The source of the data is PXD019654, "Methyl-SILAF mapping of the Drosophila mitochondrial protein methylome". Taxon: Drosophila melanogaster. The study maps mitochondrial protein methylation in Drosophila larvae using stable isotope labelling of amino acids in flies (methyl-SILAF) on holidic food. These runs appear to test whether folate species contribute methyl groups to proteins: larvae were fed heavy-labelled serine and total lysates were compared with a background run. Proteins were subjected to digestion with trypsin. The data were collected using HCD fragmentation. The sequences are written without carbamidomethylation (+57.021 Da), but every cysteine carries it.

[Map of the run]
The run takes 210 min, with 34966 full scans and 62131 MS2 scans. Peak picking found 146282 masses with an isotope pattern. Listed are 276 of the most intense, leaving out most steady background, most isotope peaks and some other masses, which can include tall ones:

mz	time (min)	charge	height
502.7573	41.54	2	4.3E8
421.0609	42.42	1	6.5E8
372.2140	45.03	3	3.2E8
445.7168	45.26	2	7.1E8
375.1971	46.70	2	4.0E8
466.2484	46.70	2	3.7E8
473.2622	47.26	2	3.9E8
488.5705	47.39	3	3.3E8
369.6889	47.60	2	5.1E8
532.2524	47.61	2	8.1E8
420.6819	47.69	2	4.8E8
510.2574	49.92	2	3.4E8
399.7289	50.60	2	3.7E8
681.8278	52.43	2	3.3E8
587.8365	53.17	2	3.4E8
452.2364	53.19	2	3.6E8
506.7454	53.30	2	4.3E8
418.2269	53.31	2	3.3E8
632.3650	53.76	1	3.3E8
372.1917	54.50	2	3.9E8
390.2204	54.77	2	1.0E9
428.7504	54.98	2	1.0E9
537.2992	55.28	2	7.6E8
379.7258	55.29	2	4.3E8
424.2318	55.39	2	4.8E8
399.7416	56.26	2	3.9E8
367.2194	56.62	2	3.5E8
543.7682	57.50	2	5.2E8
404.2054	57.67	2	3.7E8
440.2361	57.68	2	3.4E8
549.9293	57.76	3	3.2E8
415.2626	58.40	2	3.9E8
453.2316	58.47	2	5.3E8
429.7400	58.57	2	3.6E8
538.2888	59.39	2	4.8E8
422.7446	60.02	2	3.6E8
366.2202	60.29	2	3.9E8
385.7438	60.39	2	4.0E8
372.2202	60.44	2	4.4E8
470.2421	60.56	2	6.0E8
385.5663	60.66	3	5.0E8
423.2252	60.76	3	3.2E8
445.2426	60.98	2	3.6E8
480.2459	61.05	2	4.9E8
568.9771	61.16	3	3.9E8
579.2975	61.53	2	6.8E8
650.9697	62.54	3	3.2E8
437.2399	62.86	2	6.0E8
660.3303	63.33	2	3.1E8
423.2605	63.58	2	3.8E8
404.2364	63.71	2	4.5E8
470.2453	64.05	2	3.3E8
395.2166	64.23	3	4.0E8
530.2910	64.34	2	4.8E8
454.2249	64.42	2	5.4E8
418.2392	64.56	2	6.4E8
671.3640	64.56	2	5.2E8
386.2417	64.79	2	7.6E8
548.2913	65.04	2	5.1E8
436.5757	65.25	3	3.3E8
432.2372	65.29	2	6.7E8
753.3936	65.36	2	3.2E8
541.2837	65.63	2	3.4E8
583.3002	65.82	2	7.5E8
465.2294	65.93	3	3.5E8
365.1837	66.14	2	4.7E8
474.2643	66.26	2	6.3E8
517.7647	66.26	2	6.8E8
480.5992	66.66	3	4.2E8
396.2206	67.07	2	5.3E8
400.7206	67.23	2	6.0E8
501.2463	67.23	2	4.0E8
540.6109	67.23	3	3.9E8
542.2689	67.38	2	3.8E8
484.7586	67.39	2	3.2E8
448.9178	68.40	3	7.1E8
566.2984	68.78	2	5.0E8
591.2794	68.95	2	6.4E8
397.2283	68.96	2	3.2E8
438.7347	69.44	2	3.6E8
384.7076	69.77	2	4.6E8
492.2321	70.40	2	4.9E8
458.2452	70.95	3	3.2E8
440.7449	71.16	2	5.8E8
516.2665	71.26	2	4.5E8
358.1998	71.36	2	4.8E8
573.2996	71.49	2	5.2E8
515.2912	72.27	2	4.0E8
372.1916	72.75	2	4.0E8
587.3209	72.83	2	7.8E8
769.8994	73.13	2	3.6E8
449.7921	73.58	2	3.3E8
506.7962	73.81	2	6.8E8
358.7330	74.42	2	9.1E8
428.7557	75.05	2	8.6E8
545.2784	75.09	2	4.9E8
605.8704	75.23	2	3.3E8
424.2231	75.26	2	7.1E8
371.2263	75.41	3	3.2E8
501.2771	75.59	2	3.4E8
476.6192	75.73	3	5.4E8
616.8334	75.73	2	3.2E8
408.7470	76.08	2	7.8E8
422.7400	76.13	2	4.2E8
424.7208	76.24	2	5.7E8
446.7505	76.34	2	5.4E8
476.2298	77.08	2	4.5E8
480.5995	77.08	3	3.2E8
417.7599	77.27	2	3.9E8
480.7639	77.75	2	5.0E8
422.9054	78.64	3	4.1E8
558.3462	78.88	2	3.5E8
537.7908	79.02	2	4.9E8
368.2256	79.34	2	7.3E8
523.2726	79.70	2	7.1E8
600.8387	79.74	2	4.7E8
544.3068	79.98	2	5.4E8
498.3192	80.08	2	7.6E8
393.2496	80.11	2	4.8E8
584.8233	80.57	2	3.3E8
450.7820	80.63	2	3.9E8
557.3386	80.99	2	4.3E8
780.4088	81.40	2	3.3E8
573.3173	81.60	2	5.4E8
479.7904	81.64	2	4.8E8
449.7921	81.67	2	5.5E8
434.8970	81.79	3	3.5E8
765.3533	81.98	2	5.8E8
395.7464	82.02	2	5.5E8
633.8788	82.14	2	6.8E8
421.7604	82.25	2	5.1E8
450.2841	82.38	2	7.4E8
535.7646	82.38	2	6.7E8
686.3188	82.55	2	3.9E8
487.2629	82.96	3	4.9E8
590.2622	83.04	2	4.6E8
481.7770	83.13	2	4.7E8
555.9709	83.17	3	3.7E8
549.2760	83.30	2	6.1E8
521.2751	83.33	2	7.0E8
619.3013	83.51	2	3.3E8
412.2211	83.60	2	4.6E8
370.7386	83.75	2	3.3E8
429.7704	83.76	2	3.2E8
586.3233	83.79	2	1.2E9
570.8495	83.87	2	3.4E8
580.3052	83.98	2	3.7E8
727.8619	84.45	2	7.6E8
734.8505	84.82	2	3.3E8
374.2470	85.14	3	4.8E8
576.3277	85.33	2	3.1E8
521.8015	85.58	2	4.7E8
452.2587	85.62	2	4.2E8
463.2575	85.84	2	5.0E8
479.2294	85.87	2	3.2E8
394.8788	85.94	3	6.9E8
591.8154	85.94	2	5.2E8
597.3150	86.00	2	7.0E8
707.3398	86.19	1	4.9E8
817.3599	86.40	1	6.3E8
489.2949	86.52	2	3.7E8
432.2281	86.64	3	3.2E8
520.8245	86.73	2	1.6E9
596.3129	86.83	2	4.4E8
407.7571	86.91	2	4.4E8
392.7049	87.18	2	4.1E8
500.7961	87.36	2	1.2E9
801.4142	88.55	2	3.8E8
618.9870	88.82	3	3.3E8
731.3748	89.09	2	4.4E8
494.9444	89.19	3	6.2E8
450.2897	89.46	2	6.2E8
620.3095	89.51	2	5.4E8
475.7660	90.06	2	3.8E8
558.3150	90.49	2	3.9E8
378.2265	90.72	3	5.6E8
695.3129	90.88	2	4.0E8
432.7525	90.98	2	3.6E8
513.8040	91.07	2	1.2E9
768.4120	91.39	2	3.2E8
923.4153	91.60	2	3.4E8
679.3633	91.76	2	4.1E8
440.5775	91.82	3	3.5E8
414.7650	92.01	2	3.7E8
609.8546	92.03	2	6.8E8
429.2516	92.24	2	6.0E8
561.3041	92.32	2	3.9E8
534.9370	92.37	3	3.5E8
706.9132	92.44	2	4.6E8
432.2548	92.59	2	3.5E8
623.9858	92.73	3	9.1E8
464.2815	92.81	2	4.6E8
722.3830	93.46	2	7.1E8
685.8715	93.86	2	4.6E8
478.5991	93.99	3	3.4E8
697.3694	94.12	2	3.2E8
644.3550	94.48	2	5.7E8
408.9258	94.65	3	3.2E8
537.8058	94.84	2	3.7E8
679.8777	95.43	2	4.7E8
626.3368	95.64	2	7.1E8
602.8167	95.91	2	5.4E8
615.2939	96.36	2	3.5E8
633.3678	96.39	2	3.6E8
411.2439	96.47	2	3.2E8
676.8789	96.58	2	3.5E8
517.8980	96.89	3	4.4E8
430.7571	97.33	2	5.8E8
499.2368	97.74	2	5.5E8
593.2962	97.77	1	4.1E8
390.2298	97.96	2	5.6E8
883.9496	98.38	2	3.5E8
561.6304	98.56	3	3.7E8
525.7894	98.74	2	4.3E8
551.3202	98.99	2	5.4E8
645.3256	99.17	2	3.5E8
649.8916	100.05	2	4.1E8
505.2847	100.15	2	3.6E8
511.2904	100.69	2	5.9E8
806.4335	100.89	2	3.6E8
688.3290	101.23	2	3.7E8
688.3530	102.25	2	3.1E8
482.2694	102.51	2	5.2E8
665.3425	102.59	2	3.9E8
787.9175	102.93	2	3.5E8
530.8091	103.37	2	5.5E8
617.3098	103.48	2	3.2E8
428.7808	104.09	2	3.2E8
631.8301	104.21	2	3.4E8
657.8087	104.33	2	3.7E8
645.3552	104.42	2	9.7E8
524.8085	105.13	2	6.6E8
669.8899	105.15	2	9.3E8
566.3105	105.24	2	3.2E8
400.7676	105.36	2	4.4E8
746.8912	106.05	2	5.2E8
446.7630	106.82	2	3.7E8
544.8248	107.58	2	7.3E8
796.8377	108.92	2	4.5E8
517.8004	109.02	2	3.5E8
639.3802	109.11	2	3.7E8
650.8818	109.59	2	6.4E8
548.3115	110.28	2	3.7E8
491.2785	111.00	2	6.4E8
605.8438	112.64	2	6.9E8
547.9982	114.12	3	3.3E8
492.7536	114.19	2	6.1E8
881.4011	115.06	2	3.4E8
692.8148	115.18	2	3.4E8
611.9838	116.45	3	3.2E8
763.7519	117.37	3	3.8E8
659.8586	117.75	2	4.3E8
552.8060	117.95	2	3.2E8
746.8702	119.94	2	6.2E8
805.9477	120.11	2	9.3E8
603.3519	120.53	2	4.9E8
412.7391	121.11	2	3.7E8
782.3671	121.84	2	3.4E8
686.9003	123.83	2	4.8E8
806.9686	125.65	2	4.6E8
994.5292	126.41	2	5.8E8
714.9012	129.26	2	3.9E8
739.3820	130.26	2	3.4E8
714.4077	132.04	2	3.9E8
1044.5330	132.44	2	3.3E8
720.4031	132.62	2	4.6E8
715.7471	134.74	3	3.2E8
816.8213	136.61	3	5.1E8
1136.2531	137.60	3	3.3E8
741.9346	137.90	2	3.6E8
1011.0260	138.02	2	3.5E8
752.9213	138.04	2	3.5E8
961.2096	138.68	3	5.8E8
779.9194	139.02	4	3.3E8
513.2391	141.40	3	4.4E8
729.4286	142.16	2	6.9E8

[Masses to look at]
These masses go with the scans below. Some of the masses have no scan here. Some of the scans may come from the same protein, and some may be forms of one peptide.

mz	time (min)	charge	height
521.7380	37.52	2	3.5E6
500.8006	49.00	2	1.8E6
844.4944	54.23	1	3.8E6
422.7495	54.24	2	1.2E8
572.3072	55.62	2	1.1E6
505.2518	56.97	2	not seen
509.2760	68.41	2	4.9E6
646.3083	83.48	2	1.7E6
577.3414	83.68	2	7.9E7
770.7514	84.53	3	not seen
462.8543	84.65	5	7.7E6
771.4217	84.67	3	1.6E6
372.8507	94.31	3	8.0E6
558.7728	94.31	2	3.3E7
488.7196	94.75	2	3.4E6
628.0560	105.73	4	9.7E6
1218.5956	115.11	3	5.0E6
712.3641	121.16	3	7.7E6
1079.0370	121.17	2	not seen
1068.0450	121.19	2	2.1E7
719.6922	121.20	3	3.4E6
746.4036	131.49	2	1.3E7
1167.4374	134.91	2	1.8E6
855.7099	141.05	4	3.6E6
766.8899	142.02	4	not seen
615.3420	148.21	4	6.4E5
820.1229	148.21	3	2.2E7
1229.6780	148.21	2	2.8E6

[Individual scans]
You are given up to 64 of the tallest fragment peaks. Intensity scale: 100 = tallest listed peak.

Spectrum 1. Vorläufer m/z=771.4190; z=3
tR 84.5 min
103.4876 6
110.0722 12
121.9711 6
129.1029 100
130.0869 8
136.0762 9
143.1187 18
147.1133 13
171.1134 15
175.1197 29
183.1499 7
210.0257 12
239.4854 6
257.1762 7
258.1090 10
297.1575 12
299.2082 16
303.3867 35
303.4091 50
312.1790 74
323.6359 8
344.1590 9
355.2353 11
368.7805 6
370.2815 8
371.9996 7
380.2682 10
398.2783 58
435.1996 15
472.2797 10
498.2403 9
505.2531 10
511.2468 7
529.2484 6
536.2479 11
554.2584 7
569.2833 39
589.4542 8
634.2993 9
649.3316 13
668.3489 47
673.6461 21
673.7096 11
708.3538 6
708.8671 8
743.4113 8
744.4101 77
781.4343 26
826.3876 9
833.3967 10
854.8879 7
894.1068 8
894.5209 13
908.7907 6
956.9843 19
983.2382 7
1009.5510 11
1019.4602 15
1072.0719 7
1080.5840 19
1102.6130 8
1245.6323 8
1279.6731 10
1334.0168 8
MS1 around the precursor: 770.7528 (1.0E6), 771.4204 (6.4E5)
Peak assignments: y2 (312.18); b4 (398.28); y6 (668.35); y5 (569.28); y1 (175.12); y7 (781.43); y18(2+) (956.98); y10 (1080.58); a2 (143.12); b3 (299.21); b2 (171.11); y8 (894.52); Imm-H (110.07); int(PQA) (297.16); y9 (1009.55); int(LVAA) (355.24); y12 (1279.67); int(AAD) (258.11); int(PQAHA) (505.25); b4-H2O (380.27); int(PQAHAE) (634.30); y4 (498.24); b14(2+) (708.87); b11 (1102.61); a4 (370.28)
Match: AVKVPQAHAEAQADLLVAADHR with an M+2 precursor
Confidence in the match: 99%
Source protein: FI03684p (CG10512-RA, B5RIN9)

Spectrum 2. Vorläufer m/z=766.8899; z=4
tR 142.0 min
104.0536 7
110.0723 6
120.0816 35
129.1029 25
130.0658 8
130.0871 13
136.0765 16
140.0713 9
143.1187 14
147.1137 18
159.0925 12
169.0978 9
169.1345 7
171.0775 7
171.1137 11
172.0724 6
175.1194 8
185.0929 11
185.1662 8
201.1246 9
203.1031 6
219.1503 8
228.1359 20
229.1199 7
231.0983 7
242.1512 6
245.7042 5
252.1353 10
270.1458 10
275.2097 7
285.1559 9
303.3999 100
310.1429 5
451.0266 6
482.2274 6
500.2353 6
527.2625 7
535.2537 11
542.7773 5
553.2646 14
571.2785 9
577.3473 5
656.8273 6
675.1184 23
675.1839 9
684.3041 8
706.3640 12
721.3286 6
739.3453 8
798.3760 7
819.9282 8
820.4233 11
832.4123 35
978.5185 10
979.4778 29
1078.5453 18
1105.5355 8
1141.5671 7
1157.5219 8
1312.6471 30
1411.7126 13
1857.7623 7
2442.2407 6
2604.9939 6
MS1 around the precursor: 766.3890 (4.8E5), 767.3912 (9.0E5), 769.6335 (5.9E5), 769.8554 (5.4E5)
Peak assignments: y11 (1312.65); y1-H2O (129.10); int(GLG) (228.14); y1 (147.11); Imm-Y (136.08); b6-H2O (553.26); y12 (1411.71); y1-NH3 (130.09); Imm-W (159.09); y12(2+) (706.36); y15(2+) 13C (820.42); y8 (978.52); int(TPA) (270.15); int(TPA-H2O) (252.14); b6 (571.28); y15(2+) (819.93); b7-H2O (739.35); Imm-M (104.05); int(PATAW) (527.26); b11 (1141.57); y2 (275.21); b2 (231.10); b5 (500.24); y11(2+) (656.83); b5-H2O (482.23); int(LGA) (242.15); a2 (203.10); b3-H2O (310.14)
Match: ETPATAWVDGLN[Deamidated]GLGAVVGNYCMDLAIKK
Confidence in the match: 60%
Alternative assignments: ETPATAWVDGLNGLGAVVGNYCMDLAIKK with an M+1 precursor, 30%
Source protein: FI03684p (CG10512-RA, B5RIN9)

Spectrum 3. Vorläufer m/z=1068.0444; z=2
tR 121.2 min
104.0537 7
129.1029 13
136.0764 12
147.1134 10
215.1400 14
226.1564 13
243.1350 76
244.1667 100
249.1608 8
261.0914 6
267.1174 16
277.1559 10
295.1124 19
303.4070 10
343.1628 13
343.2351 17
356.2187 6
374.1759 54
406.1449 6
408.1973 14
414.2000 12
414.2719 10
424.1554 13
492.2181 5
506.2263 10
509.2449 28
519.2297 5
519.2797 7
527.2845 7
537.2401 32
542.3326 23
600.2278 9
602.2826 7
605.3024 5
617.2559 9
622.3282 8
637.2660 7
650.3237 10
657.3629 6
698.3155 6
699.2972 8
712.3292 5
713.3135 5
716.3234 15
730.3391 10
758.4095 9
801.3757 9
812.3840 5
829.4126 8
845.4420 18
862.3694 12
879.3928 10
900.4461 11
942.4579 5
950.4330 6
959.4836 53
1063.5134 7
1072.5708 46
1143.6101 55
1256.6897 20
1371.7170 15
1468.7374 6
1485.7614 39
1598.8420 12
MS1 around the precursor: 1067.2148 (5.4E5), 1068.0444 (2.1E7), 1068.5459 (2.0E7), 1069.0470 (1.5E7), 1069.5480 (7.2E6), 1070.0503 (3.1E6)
Peak assignments: y2 (244.17); b2 (243.14); y12 (1143.61); b3 (374.18); y10 (959.48); y11 (1072.57); y15 (1485.76); b4 (537.24); a4 (509.24); y6 (542.33); y13 (1256.69); int(MY) (295.11); y9 (845.44); y3 (343.24); int(MY-CO) (267.12); y14 (1371.72); int(MYI) (408.20); a2 (215.14); y2-H2O (226.16); int(EMY) (424.16); y1-H2O (129.10); int(IND) (343.16); Imm-Y (136.08); y16 (1598.84); b7-NH3 (862.37); int(NDLA) (414.20); int(YIND) (506.23); y1 (147.11); y4 (414.27); b5 (650.32); int(YI) (277.16); b7 (879.39); y8 (758.41); int(YI-CO) (249.16); a5 (622.33); b9 (1063.51); Imm-M (104.05); y7 (657.36); y15-NH3 (1468.74); int(EM) (261.09); int(EMY-H2O) (406.14); b4-H2O (519.23); y10-NH3 (942.46)
Match: LEMYINDLAINSTDGAAVPK
Confidence in the match: 99%
Source protein: FI03684p (CG10512-RA, B5RIN9)

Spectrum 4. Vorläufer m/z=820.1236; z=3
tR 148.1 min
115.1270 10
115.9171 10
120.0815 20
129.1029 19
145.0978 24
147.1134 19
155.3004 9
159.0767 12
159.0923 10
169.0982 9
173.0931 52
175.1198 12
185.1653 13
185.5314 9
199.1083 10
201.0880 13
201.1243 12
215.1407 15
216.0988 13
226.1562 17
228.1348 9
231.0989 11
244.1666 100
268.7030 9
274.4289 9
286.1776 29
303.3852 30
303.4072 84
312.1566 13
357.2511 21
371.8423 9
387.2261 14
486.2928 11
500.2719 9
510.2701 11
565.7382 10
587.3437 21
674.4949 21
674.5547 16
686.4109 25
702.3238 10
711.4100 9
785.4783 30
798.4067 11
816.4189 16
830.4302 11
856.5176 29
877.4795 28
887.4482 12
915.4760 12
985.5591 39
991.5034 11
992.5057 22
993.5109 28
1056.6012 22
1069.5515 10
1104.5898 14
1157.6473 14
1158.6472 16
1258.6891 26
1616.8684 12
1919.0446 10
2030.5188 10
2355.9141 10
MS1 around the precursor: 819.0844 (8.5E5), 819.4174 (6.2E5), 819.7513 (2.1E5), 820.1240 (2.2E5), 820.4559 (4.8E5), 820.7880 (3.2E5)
Peak assignments: y2 (244.17); b2 (173.09); y9 (985.56); y7 (785.48); b3 (286.18); y8 (856.52); y12 (1258.69); y6 (686.41); a2 (145.10); y10 (1056.60); y5 (587.34); y3 (357.25); y1 (147.11); y1-H2O (129.10); y2-H2O (226.16); y11 13C (1158.65); b9 (816.42); int(IT) (215.14); y11 (1157.65); b4 (387.23); int(AE) (201.09); int(ASG) (216.10); int(SL) (201.12); b10 (887.45); int(AS) (159.08); b9-H2O (798.41); y4 (486.29); int(TE) (231.10); b12-H2O (1069.55); int(GVA) (228.13)
Match: TAITDASGVASLLTTAEAVVTEIPK
Confidence in the match: 90%
Source protein: Heat shock protein 60A (Hsp60A, O02649)

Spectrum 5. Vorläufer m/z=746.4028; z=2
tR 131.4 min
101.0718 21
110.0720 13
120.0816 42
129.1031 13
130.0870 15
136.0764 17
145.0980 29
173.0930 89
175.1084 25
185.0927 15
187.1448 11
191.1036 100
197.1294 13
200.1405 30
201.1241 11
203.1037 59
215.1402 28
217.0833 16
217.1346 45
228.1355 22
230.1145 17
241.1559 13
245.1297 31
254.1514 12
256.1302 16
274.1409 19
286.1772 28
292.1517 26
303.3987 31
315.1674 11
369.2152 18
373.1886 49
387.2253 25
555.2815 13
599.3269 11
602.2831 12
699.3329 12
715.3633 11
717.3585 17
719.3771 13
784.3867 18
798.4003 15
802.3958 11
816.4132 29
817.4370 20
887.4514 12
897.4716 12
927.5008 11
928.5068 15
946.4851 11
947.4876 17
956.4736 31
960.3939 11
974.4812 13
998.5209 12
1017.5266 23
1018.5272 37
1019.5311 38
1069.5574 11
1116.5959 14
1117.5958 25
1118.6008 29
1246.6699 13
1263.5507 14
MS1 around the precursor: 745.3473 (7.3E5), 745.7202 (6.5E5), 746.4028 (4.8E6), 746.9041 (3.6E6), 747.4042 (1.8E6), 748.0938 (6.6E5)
Against scan 4, this peptide measures about 966.56 Da lighter. Recurring here: that scan's b2, b3, b4, b9 and b10.
Peak assignments: y2 (191.10); b2 (173.09); b11-H2O (956.47); a2 (145.10); b9 (816.41); b3 (286.18); y3 (292.15); b4 (387.23); int(GVA) (228.14); y3-H2O (274.14); b4-H2O (369.22); b9-H2O (798.40); b6-H2O (555.28); b11 (974.48); b8-H2O (699.33); b10 (887.45); b12-H2O (1069.56); int(ASGV) (315.17); a11 (946.49)
Match: TAITDASGVASLLTTA
Confidence in the match: 99%
Source protein: Heat shock protein 60A (Hsp60A, O02649)

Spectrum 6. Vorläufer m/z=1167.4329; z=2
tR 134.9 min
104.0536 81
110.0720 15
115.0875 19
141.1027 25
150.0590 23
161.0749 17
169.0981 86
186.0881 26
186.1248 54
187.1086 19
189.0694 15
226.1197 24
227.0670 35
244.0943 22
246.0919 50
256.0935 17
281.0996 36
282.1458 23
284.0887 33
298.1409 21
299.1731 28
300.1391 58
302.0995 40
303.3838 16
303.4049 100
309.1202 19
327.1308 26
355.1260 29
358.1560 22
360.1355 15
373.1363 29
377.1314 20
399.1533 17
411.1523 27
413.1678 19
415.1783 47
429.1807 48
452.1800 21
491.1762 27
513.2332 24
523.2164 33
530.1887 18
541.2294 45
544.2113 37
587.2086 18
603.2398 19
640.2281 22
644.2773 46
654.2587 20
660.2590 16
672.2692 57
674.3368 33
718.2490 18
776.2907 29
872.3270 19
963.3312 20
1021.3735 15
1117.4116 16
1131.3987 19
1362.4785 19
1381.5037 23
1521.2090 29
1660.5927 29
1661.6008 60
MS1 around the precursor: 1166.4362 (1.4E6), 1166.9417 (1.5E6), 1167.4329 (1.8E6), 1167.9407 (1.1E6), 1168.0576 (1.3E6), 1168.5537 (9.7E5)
Peak assignments: Imm-M (104.05); y19 13C (1661.60); int(PAM) (300.14); b7 (672.27); int(GMG) (246.09); a7 (644.28); b6 (541.23); b3 (302.10); y2 (281.10); b2-H2O (227.07); b6-H2O (523.22); b3-H2O (284.09); y19 (1660.59); b4 (373.14); b4-H2O (355.13); int(GAP) (226.12); a6 (513.23); y1 (150.06); y7 (640.23); int(DGA) (244.09); b5-H2O (452.18); y4-H2O (377.13); b7-H2O (654.26)
Match: EDGAPAMPGMGGMGGMGGMGGMGGMM with an M+2 precursor
Confidence in the match: 90%
Source protein: Heat shock protein 60A (Hsp60A, O02649)

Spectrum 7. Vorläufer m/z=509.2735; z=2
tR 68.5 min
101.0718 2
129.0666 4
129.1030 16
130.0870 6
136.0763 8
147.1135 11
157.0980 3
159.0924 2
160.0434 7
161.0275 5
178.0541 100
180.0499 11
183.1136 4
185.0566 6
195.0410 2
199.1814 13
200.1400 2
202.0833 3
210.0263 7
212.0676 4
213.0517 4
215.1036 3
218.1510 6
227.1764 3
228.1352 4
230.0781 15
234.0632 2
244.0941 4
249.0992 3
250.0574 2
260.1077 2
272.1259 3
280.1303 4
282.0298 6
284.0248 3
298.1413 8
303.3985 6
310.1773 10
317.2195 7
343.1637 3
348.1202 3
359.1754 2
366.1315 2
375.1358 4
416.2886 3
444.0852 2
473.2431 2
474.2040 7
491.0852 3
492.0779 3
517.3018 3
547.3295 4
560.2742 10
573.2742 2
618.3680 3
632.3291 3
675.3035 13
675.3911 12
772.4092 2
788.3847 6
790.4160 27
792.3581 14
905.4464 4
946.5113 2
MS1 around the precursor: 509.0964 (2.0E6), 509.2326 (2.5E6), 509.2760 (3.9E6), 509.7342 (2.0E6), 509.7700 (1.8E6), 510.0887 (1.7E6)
Peak assignments: y8 (790.42); y1-H2O (129.10); y7 (675.39); y1 (147.11); y3 (317.22); y1-NH3 (130.09); y2 (218.15); b3 (228.14); int(DGAM) (375.14); b2 (129.07); int(DGA) (244.09); y5 (547.33); y4 (416.29); y6 (618.37); b4 (343.16); int(GVD) (272.13); int(GAMV) (359.18); y8-H2O (772.41); a3 (200.14); a2 (101.07); y10 (946.51); int(GAM) (260.11)
Match: AGVDGAMVVAK
Confidence in the match: 99%
Source protein: Heat shock protein 60A (Hsp60A, O02649) (or a close relative)

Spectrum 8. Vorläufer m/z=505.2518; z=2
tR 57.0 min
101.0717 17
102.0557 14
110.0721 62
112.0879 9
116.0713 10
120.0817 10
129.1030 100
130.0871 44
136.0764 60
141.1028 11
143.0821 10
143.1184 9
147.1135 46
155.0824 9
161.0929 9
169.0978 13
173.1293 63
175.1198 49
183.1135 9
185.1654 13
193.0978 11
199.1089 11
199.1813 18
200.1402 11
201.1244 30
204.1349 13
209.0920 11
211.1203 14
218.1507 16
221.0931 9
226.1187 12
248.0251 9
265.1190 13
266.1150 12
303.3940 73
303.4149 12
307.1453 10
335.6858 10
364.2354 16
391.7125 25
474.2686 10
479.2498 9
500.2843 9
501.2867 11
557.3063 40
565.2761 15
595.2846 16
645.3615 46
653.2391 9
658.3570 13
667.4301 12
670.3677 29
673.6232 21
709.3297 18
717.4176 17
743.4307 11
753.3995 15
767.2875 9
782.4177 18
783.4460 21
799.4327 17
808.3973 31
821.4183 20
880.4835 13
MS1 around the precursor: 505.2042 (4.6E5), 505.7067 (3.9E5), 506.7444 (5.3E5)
Peak assignments: -
Match: unidentified

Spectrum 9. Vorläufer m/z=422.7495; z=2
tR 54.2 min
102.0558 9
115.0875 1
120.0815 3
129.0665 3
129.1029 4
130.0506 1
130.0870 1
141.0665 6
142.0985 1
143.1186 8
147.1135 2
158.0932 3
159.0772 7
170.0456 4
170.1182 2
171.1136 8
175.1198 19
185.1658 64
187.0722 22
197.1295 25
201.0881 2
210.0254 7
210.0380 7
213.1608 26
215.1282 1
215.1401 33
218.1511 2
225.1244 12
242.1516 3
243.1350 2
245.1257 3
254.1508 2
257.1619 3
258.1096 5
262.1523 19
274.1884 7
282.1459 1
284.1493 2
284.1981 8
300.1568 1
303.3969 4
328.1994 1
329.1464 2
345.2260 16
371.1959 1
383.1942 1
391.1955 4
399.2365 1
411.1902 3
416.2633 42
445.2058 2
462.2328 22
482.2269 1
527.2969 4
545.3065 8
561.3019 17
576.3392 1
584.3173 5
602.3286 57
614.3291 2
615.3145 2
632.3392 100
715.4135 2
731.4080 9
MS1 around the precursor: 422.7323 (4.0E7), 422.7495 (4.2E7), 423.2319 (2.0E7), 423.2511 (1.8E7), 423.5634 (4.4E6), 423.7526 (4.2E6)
Peak assignments: y6 (632.34); a2 (185.17); b2 (213.16); y4 (462.23); y2 (262.15); y1 (175.12); y5 (561.30); Imm-E (102.06); y7 (731.41); int(VA-CO) (143.12); b3 (284.20); int(VA) (171.11); y3 (391.20); y1-NH3 (158.09); y2-NH3 (245.13); int(AVA) (242.15); int(AE) (201.09); y4-NH3 (445.21); y6-NH3 (615.31); y6-H2O (614.33); int(AVAE) (371.20)
Match: LVAVAESR
Confidence in the match: 99%
Source protein: FI03684p (CG10512-RA, B5RIN9)
Probably mixed in: ELGEAAVR (2+), giving b2 (243.14); y2 (274.19); b3 (300.16); y3 (345.23); y4 (416.26); y5 (545.31); y6 (602.33); y7 (715.41)

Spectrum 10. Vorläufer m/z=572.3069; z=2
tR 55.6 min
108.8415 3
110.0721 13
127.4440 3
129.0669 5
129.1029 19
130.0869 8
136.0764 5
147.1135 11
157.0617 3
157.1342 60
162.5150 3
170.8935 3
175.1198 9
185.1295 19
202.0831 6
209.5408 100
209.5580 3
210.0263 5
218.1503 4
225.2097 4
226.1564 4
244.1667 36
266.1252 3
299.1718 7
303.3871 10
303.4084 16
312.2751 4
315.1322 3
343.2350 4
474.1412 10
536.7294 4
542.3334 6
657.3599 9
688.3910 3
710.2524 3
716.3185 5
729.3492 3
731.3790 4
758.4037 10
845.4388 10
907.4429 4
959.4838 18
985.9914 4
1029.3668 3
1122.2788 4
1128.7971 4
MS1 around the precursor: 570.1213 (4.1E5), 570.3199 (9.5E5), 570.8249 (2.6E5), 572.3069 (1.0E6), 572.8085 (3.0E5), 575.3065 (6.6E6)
Against scan 3, this peptide measures about 991.47 Da lighter. Recurring here: that scan's y1, y2, y3, y6, y7, y8, y9 and y10.
Peak assignments: a2 (157.13); y2 (244.17); b2 (185.13); y1-H2O (129.10); y10 (959.48); y1 (147.11); y8 (758.40); y9 (845.44); y7 (657.36); y1-NH3 (130.09); b3 (299.17); y6 (542.33); int(NS) (202.08); int(GA) (129.07); y3 (343.24); y2-H2O (226.16); int(DGAA) (315.13)
Match: AINSTDGAAVPK
Confidence in the match: 99%
Source protein: FI03684p (CG10512-RA, B5RIN9)

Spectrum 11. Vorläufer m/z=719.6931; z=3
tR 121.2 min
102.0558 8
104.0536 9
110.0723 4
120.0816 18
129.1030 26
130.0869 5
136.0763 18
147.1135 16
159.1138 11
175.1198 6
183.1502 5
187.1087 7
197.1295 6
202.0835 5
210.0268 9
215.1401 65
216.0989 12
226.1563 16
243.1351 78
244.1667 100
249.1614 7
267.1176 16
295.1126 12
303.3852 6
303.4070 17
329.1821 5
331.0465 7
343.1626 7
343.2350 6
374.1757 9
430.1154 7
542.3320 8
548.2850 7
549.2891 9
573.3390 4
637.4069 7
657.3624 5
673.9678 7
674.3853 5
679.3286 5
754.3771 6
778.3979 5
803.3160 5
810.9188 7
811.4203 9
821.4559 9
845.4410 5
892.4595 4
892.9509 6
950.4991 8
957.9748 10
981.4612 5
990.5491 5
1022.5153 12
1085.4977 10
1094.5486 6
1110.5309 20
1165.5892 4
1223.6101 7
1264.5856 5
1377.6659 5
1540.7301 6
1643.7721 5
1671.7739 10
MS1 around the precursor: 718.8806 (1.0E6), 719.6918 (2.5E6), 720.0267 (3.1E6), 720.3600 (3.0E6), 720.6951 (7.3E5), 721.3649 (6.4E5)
Peak assignments: -
Match: unknown

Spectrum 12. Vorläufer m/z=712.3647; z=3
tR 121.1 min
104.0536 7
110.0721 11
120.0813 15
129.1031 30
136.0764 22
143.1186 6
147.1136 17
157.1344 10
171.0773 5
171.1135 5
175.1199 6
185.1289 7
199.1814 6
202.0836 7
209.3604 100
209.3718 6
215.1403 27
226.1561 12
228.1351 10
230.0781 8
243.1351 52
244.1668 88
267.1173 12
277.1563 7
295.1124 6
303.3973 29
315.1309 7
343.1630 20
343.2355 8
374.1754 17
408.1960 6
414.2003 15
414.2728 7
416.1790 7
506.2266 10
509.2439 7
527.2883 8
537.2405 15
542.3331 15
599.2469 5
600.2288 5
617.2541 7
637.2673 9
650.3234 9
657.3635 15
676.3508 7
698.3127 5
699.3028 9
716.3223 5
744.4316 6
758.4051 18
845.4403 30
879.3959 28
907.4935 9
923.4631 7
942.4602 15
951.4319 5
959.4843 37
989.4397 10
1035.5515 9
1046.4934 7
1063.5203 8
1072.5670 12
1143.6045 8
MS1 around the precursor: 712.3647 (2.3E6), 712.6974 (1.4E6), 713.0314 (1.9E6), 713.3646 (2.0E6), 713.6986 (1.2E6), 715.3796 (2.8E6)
Same neutral mass as scan 3, at another charge and at about the same time. Recurring here: scan 3's y4, y6, y7, y8, y9, y10, y11 and y12.
Peak assignments: y2 (244.17); b2 (243.14); y10 (959.48); y1-H2O (129.10); y9 (845.44); b7 (879.40); a2 (215.14); Imm-Y (136.08); int(IND) (343.16); y8 (758.41); y1 (147.11); b3 (374.18); y6 (542.33); y7 (657.36); int(NDLA) (414.20); y10-NH3 (942.46); b4 (537.24); y11 (1072.57); int(MY-CO) (267.12); y2-H2O (226.16); int(YIND) (506.23); int(IN) (228.14); int(LA-CO) (157.13); b5 (650.32); b9 (1063.52); y3 (343.24); y12 (1143.60); int(ND) (230.08); int(DGAA) (315.13); int(LA) (185.13); int(YI) (277.16); int(NS) (202.08); a4 (509.24); b9-NH3 (1046.49); y4 (414.27); Imm-M (104.05); int(MYI) (408.20); int(AV-CO) (143.12); int(MY) (295.11); int(AV) (171.11)
Match: LEMYINDLAINSTDGAAVPK
Confidence in the match: 99%
Source protein: FI03684p (CG10512-RA, B5RIN9)
Probably mixed in: KGM[Oxidation]ADVDAAGGIQYLENQLK (3+), giving y6 (744.43); y7 (907.49); b11 (989.44); y8 (1035.55)

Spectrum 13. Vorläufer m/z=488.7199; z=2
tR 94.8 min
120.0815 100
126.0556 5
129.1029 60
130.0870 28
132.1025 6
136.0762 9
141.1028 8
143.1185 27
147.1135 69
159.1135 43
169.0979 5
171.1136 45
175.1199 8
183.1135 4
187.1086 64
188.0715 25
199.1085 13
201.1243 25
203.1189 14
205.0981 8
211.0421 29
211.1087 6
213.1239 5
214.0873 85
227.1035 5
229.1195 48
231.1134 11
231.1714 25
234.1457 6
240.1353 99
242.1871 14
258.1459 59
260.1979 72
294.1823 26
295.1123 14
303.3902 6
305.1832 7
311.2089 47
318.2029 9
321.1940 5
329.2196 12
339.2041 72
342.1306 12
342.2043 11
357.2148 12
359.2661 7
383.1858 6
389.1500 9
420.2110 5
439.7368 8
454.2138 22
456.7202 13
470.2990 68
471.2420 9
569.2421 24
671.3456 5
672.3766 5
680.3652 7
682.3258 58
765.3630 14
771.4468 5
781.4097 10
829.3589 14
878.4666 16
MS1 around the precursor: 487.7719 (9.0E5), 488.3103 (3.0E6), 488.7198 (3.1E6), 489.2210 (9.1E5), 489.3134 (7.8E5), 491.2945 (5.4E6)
Peak assignments: Imm-F (120.08); y1 (147.11); y1-H2O (129.10); y5 (682.33); y1-NH3 (130.09); y2 (294.18); y4 (569.24); y3 (454.21); y6 (829.36); b2 (295.11); y6-CH4SO (765.36); parent-CH4SO(2+) (456.72); b2-CH4SO (231.11); int(IDC) (389.15)
Match: FM[Oxidation]IDCFK
Confidence in the match: 99%
Source protein: FI03684p (CG10512-RA, B5RIN9)

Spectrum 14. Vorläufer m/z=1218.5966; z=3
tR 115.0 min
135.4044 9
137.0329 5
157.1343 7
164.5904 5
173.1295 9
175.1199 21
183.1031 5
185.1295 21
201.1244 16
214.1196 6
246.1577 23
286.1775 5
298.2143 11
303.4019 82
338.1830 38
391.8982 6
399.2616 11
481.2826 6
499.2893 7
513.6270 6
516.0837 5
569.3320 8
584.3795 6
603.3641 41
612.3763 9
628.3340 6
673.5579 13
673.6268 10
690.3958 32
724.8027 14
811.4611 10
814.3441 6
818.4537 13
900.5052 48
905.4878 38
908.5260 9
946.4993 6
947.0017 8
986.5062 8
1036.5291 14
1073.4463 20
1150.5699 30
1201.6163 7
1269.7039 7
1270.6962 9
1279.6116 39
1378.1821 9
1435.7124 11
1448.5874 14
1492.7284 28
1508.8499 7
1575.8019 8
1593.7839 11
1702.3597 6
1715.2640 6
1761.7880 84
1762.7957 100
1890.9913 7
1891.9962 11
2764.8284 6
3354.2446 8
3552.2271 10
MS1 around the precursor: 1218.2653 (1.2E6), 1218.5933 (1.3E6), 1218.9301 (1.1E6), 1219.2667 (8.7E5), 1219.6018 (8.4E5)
Peak assignments: -
Match: unassigned

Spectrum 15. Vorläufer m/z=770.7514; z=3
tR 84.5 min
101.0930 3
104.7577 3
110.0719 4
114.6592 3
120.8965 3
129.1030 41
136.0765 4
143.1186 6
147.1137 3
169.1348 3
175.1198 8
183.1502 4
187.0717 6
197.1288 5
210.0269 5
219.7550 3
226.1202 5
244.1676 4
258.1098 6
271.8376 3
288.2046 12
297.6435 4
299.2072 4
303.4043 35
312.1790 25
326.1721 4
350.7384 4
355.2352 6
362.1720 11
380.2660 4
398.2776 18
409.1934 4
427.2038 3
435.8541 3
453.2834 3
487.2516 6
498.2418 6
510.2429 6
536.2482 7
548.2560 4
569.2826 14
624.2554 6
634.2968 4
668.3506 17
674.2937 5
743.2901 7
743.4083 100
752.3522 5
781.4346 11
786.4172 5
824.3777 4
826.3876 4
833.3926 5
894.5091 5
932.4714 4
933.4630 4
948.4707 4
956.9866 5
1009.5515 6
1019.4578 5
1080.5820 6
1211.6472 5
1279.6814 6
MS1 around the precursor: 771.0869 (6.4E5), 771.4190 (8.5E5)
Peak assignments: y2 (312.18); b4 (398.28); y6 (668.35); y5 (569.28); y7 (781.43); y1 (175.12); int(AAD) (258.11); y9 (1009.55); int(LVAA) (355.24); y12 (1279.68); y4 (498.24); a2 (143.12); y10 (1080.58); y18(2+) (956.99); y8 (894.51); Imm-H (110.07); y3-H2O (409.19); int(PQAHAE) (634.30); b3 (299.21); y18-NH3(2+) (948.47); b4-H2O (380.27); y3 (427.20); int(KVPQ) (453.28)
Match: AVKVPQAHAEAQADLLVAADHR
Confidence in the match: 99%
Source protein: FI03684p (CG10512-RA, B5RIN9)

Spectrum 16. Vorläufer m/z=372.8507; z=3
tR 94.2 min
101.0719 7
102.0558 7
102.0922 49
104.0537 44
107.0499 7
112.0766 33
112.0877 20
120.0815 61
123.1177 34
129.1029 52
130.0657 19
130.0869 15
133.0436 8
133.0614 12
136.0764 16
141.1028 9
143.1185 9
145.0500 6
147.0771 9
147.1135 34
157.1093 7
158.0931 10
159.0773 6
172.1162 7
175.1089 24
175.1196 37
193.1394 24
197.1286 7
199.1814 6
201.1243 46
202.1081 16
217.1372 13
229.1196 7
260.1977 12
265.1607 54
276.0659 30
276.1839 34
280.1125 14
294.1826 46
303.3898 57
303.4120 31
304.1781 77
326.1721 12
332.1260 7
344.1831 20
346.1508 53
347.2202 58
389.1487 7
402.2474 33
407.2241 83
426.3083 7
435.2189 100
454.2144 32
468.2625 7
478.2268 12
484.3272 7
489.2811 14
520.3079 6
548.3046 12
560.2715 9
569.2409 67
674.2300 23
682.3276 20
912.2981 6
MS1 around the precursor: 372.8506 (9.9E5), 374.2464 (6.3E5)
Relative to scan 13, this peptide measures about 140.11 Da heavier. Recurring here: scan 13's y1, y2, y3, y4 and y5. Shifted by that mass: that scan's b2 to 435.22 (b3 here).
Peak assignments: b3 (435.22); a3 (407.22); b2 (304.18); y4 (569.24); Imm-F (120.08); y1-H2O (129.10); y2 (294.18); Imm-M (104.05); y1 (147.11); a2 (276.18); y3 (454.21); y5 (682.33); Imm-R-NH3 (112.09); y1-NH3 (130.09); b4 (548.30); Imm-C(cam) (133.04); int(IDC) (389.15); a4 (520.31)
Match: RFMIDCFK
Confidence in the match: 99%
Source protein: FI03684p (CG10512-RA, B5RIN9)

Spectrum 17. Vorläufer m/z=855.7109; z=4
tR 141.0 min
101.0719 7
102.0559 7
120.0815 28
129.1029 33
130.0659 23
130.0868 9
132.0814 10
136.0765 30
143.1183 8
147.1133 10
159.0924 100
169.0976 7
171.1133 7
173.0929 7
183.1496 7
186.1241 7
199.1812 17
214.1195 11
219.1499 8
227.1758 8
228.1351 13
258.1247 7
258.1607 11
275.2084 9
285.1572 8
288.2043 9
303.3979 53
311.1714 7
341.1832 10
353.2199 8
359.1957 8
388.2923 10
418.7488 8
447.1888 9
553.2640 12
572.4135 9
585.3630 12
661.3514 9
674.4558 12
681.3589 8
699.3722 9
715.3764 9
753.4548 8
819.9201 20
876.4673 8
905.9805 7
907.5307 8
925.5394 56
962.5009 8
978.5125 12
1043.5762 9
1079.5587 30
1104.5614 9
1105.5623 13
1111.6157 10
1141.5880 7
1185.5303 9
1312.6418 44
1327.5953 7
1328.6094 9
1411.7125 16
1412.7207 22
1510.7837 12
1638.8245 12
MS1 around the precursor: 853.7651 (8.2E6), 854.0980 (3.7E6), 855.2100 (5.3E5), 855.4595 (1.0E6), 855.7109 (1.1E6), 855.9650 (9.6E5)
Peak assignments: Imm-W (159.09); b9 (925.54); y11 (1312.64); y1-H2O (129.10); Imm-Y (136.08); y12 13C (1412.72); y15(2+) (819.92); a2 (199.18); y12 (1411.71); int(LN) (228.14); y13 (1510.78); y15 (1638.82); y8 (978.51); b5 (585.36); y1 (147.11); int(PATA) (341.18); y3 (388.29); b10 (1111.62); y1-NH3 (130.09); y2 (275.21); y5 (572.41); y21(2+) (1104.56); int(GLN) (285.16); b8-H2O(2+) (418.75); b9-H2O (907.53); int(GL-CO) (143.12); y16(2+) (876.47); b2 (227.18); int(KET) (359.20); b7 (753.45); Imm-E (102.06); y9 (1141.59); int(AW) (258.12); int(AT) (173.09); int(GL) (171.11); int(PA) (169.10)
Match: ILKETPATAWVDGLNGLGAVVGNYCMDLAIKK with an M+2 precursor
Confidence in the match: 95%
Source protein: FI03684p (CG10512-RA, B5RIN9)

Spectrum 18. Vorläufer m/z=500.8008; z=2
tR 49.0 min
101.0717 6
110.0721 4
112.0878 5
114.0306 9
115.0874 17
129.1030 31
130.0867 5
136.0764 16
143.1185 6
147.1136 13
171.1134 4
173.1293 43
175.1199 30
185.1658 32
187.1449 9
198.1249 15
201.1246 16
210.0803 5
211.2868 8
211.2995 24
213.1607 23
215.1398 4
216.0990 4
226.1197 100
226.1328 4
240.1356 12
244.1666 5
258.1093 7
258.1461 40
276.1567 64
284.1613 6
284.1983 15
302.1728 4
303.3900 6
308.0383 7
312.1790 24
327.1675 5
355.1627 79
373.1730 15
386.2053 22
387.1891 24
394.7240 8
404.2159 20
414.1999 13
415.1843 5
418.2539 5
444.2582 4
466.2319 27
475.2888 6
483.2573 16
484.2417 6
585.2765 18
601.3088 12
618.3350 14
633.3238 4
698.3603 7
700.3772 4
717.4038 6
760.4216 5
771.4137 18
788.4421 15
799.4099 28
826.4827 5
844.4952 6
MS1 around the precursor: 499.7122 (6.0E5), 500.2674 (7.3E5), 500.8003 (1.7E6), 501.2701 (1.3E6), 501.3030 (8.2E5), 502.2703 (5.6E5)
Against scan 9, this peptide measures about 156.10 Da heavier. The peaks in common include that scan's b2, b3 and y1. Moved by the same mass: scan 9's y2 to 418.25 (y3 here), y4 to 618.34 (y5 here), y5 to 717.40 (y6 here), y6 to 788.44 (y7 here).
Peak assignments: a2 (185.17); y1 (175.12); int(VAES) (387.19); b2 (213.16); y7-NH3 (771.41); b3 (284.20); y7 (788.44); y5 (618.34); y5-NH3 (601.31); y7(2+) (394.72); y6 (717.40); y3 (418.25); Imm-R-NH3 (112.09); b8 (826.48); y6-NH3 (700.38); y8(2+) (444.26)
Match: LVAVAESRR
Confidence in the match: 99%
Source protein: FI03684p (CG10512-RA, B5RIN9)

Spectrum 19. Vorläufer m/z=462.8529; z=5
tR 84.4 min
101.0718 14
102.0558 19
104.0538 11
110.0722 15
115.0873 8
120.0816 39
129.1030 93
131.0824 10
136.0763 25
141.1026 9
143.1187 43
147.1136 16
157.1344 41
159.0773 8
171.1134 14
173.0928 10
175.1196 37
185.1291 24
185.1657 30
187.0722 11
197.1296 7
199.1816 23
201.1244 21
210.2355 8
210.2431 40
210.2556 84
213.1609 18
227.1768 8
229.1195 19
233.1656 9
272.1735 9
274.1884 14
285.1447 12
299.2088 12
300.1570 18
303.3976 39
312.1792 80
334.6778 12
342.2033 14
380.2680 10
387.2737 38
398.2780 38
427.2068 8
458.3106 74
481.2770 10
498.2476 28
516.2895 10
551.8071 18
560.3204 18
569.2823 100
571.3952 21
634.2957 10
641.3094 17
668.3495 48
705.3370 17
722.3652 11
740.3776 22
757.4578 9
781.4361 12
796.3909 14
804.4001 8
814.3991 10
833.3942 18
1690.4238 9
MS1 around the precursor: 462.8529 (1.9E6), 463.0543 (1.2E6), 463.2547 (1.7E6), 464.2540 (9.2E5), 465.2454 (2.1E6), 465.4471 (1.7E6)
The same neutral mass as scan 15, in a different charge state and at about the same time. The peaks in common include scan 15's b4, y1, y2, y3, y4, y5, y6 and y7.
Peak assignments: y5 (569.28); y2 (312.18); y6 (668.35); a2 (143.12); b4 (398.28); y1 (175.12); y4 (498.25); y14(2+) (740.38); Imm-E (102.06); b11(2+) (551.81); int(ADL) (300.16); Imm-H (110.07); Imm-Q (101.07); b2 (171.11); int(DLL) (342.20); b3 (299.21); y7 (781.44); y5(2+) (285.14); y6(2+) (334.68); int(PQAHAE) (634.30); b10(2+) (516.29); b4-H2O (380.27); b3-H2O(2+) (141.10); y3 (427.21)
Match: AVKVPQAHAEAQADLLVAADHR
Confidence in the match: 99%
Source protein: FI03684p (CG10512-RA, B5RIN9)

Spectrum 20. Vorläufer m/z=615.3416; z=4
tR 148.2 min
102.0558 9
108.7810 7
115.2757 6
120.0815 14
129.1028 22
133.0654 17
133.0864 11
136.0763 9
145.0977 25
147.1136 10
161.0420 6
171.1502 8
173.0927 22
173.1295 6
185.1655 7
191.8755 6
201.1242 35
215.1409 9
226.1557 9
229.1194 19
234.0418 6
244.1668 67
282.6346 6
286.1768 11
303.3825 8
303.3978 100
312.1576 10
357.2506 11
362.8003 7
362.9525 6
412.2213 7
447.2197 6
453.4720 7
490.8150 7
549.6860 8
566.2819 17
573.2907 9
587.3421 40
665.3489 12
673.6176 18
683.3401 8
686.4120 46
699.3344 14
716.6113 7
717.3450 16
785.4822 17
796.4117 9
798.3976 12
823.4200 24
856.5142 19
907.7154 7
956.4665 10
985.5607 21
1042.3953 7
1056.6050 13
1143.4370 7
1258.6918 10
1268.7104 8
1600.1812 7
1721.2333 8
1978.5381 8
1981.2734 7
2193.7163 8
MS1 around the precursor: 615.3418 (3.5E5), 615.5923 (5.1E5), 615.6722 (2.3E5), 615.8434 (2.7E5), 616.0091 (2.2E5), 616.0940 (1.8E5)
Same neutral mass as scan 4, at another charge and at about the same time. The peaks in common include scan 4's y3, y5, y6, y7, y8, y9, y10 and y12.
Peak assignments: y2 (244.17); y6 (686.41); y5 (587.34); int(SL) (201.12); a2 (145.10); b2 (173.09); y1-H2O (129.10); y9 (985.56); y8 (856.51); y7 (785.48); b8 (717.35); b8-H2O (699.33); y10 (1056.61); b9-H2O (798.40); y3 (357.25); b3 (286.18); y1 (147.11); b11-H2O (956.47); y12 (1258.69); Imm-E (102.06); y2-H2O (226.16); int(IT) (215.14); b6 (573.29); int(SL-CO) (173.13)
Match: TAITDASGVASLLTTAEAVVTEIPK
Confidence in the match: 99%
Source protein: Heat shock protein 60A (Hsp60A, O02649)

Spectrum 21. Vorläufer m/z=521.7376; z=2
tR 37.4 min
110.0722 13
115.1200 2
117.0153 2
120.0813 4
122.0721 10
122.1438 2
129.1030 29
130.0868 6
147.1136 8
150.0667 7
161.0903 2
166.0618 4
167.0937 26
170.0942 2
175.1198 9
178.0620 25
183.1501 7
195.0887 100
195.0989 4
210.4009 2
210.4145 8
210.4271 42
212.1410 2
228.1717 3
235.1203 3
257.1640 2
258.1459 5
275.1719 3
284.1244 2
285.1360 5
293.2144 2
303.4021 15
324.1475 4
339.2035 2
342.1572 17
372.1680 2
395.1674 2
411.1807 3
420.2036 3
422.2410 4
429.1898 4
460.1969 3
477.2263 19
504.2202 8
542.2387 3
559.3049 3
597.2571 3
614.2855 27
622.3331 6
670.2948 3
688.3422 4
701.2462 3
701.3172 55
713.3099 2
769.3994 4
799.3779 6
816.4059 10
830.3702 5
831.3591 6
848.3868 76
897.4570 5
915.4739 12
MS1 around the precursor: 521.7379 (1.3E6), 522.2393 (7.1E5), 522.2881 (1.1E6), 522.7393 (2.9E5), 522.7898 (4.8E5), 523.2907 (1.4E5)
Peak assignments: b2 (195.09); y7 (848.39); y6 (701.32); y5 (614.29); a2 (167.09); y4 (477.23); b3 (342.16); Imm-H (110.07); y1 (175.12); y7-NH3 (831.36); int(HF) (285.14); y7-H2O (830.37); b3-H2O (324.15); b4 (429.19); Imm-F (120.08); y5-NH3 (597.26); y3 (420.20); y4-NH3 (460.20); b4-H2O (411.18); int(HFS) (372.17)
Match: GHFSHGMNR
Confidence in the match: 99%
Source protein: FI03684p (CG10512-RA, B5RIN9)
Probably mixed in: KVQEHFQK (2+), giving y1 (147.11); b2 (228.17); y2 (275.17); y3 (422.24); y4 (559.30); b5 (622.33); y5 (688.34); b6 (769.40); y6 (816.41); b7 (897.46); y7 (915.47)

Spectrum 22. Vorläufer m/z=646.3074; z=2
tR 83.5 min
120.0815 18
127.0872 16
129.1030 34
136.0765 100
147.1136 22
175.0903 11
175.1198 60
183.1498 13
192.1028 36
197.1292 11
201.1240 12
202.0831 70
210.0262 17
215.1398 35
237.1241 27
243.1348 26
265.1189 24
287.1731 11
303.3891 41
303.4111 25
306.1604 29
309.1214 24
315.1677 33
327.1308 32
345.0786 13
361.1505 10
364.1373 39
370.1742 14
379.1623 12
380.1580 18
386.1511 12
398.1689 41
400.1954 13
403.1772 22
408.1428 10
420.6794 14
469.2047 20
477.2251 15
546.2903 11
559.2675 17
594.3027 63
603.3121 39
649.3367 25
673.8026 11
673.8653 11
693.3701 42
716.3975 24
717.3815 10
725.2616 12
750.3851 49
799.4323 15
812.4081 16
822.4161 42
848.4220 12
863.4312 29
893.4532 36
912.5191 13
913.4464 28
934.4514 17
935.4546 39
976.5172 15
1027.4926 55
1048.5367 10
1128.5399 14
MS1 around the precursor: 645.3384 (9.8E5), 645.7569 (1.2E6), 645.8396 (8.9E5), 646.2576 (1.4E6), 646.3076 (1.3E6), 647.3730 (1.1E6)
Peak assignments: Imm-Y (136.08); y1 (175.12); y8 (1027.49); y6 (750.39); y7 (913.45); a2 (237.12); y5 (649.34); b2 (265.12); y9 (1128.54); b3 (379.16); b3-H2O (361.15)
Match: YTNYTMETLR
Confidence in the match: 99%
Source protein: Alpha-actinin, sarcomeric (Actn, P18091)

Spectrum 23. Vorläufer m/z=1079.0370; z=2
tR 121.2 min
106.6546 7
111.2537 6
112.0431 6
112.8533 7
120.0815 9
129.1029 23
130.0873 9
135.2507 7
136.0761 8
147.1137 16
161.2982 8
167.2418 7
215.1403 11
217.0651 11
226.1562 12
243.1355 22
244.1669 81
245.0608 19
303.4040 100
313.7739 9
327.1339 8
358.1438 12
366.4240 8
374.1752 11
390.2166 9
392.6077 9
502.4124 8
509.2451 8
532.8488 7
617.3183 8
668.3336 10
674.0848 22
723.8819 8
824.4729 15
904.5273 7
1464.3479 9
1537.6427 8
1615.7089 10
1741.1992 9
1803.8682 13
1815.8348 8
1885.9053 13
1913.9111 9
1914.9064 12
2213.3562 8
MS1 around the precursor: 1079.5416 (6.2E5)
Peak assignments: y2 (244.17); y1-H2O (129.10); b2 (243.14); y1 (147.11); a18 (1885.91); y18 (1914.91); y2-H2O (226.16); a2 (215.14); b3 (374.18); b14 (1615.71); b18 (1913.91); y1-NH3 (130.09); Imm-Y (136.08)
Match: LEMYINDLAINSTDGAAVPK plus a sodium ion in place of a proton (+21.982 Da), site not determined
Confidence in the match: 40%
Source protein: FI03684p (CG10512-RA, B5RIN9), if the peptide is right

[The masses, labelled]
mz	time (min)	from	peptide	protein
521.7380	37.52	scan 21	GHFSHGMNR	FI03684p (B5RIN9)
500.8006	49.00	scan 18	LVAVAESRR	FI03684p (B5RIN9)
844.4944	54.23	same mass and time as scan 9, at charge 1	LVAVAESR	FI03684p (B5RIN9)
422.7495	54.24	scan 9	LVAVAESR	FI03684p (B5RIN9)
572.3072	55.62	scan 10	AINSTDGAAVPK	FI03684p (B5RIN9)
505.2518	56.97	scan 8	unknown	-
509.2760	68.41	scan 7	AGVDGAMVVAK	Hsp60A (or a close relative)
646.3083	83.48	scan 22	YTNYTMETLR	Actn
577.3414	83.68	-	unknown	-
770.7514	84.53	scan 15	AVKVPQAHAEAQADLLVAADHR	FI03684p (B5RIN9)
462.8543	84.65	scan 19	AVKVPQAHAEAQADLLVAADHR	FI03684p (B5RIN9)
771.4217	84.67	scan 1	AVKVPQAHAEAQADLLVAADHR with an M+2 precursor	FI03684p (B5RIN9)
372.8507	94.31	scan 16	RFMIDCFK	FI03684p (B5RIN9)
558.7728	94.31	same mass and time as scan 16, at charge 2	RFMIDCFK	FI03684p (B5RIN9)
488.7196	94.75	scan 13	FM[Oxidation]IDCFK	FI03684p (B5RIN9)
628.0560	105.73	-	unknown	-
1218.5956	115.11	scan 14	unknown	-
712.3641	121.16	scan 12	LEMYINDLAINSTDGAAVPK	FI03684p (B5RIN9)
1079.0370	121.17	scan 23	LEMYINDLAINSTDGAAVPK + a sodium ion in place of a proton (+21.982 Da) (site open) (only a guess)	FI03684p (B5RIN9), if the peptide is right
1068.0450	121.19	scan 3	LEMYINDLAINSTDGAAVPK	FI03684p (B5RIN9)
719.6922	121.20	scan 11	unknown	-
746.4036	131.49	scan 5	TAITDASGVASLLTTA	Hsp60A
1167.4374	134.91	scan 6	EDGAPAMPGMGGMGGMGGMGGMGGMM with an M+2 precursor	Hsp60A
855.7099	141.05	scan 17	ILKETPATAWVDGLNGLGAVVGNYCMDLAIKK with an M+2 precursor	FI03684p (B5RIN9)
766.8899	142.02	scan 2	ETPATAWVDGLN[Deamidated]GLGAVVGNYCMDLAIKK (uncertain)	FI03684p (B5RIN9)
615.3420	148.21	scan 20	TAITDASGVASLLTTAEAVVTEIPK	Hsp60A
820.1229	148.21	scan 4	TAITDASGVASLLTTAEAVVTEIPK	Hsp60A
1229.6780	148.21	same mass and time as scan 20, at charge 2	TAITDASGVASLLTTAEAVVTEIPK	Hsp60A

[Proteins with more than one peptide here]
- Scans 1, 2, 3, 9, 10, 12, 13, 15, 16, 17, 18, 19 and 21: 10 peptides of FI03684p (CG10512-RA, B5RIN9). These scans cover residues 150-248 of its 503 residues. Scan 23 may belong here too.
- Scans 4, 5, 6, 7 and 20: 4 peptides of Heat shock protein 60A (Hsp60A, O02649). These scans cover residues 479-489 and 523-573 of its 573 residues. 1 of the peptides could also come from a close relative.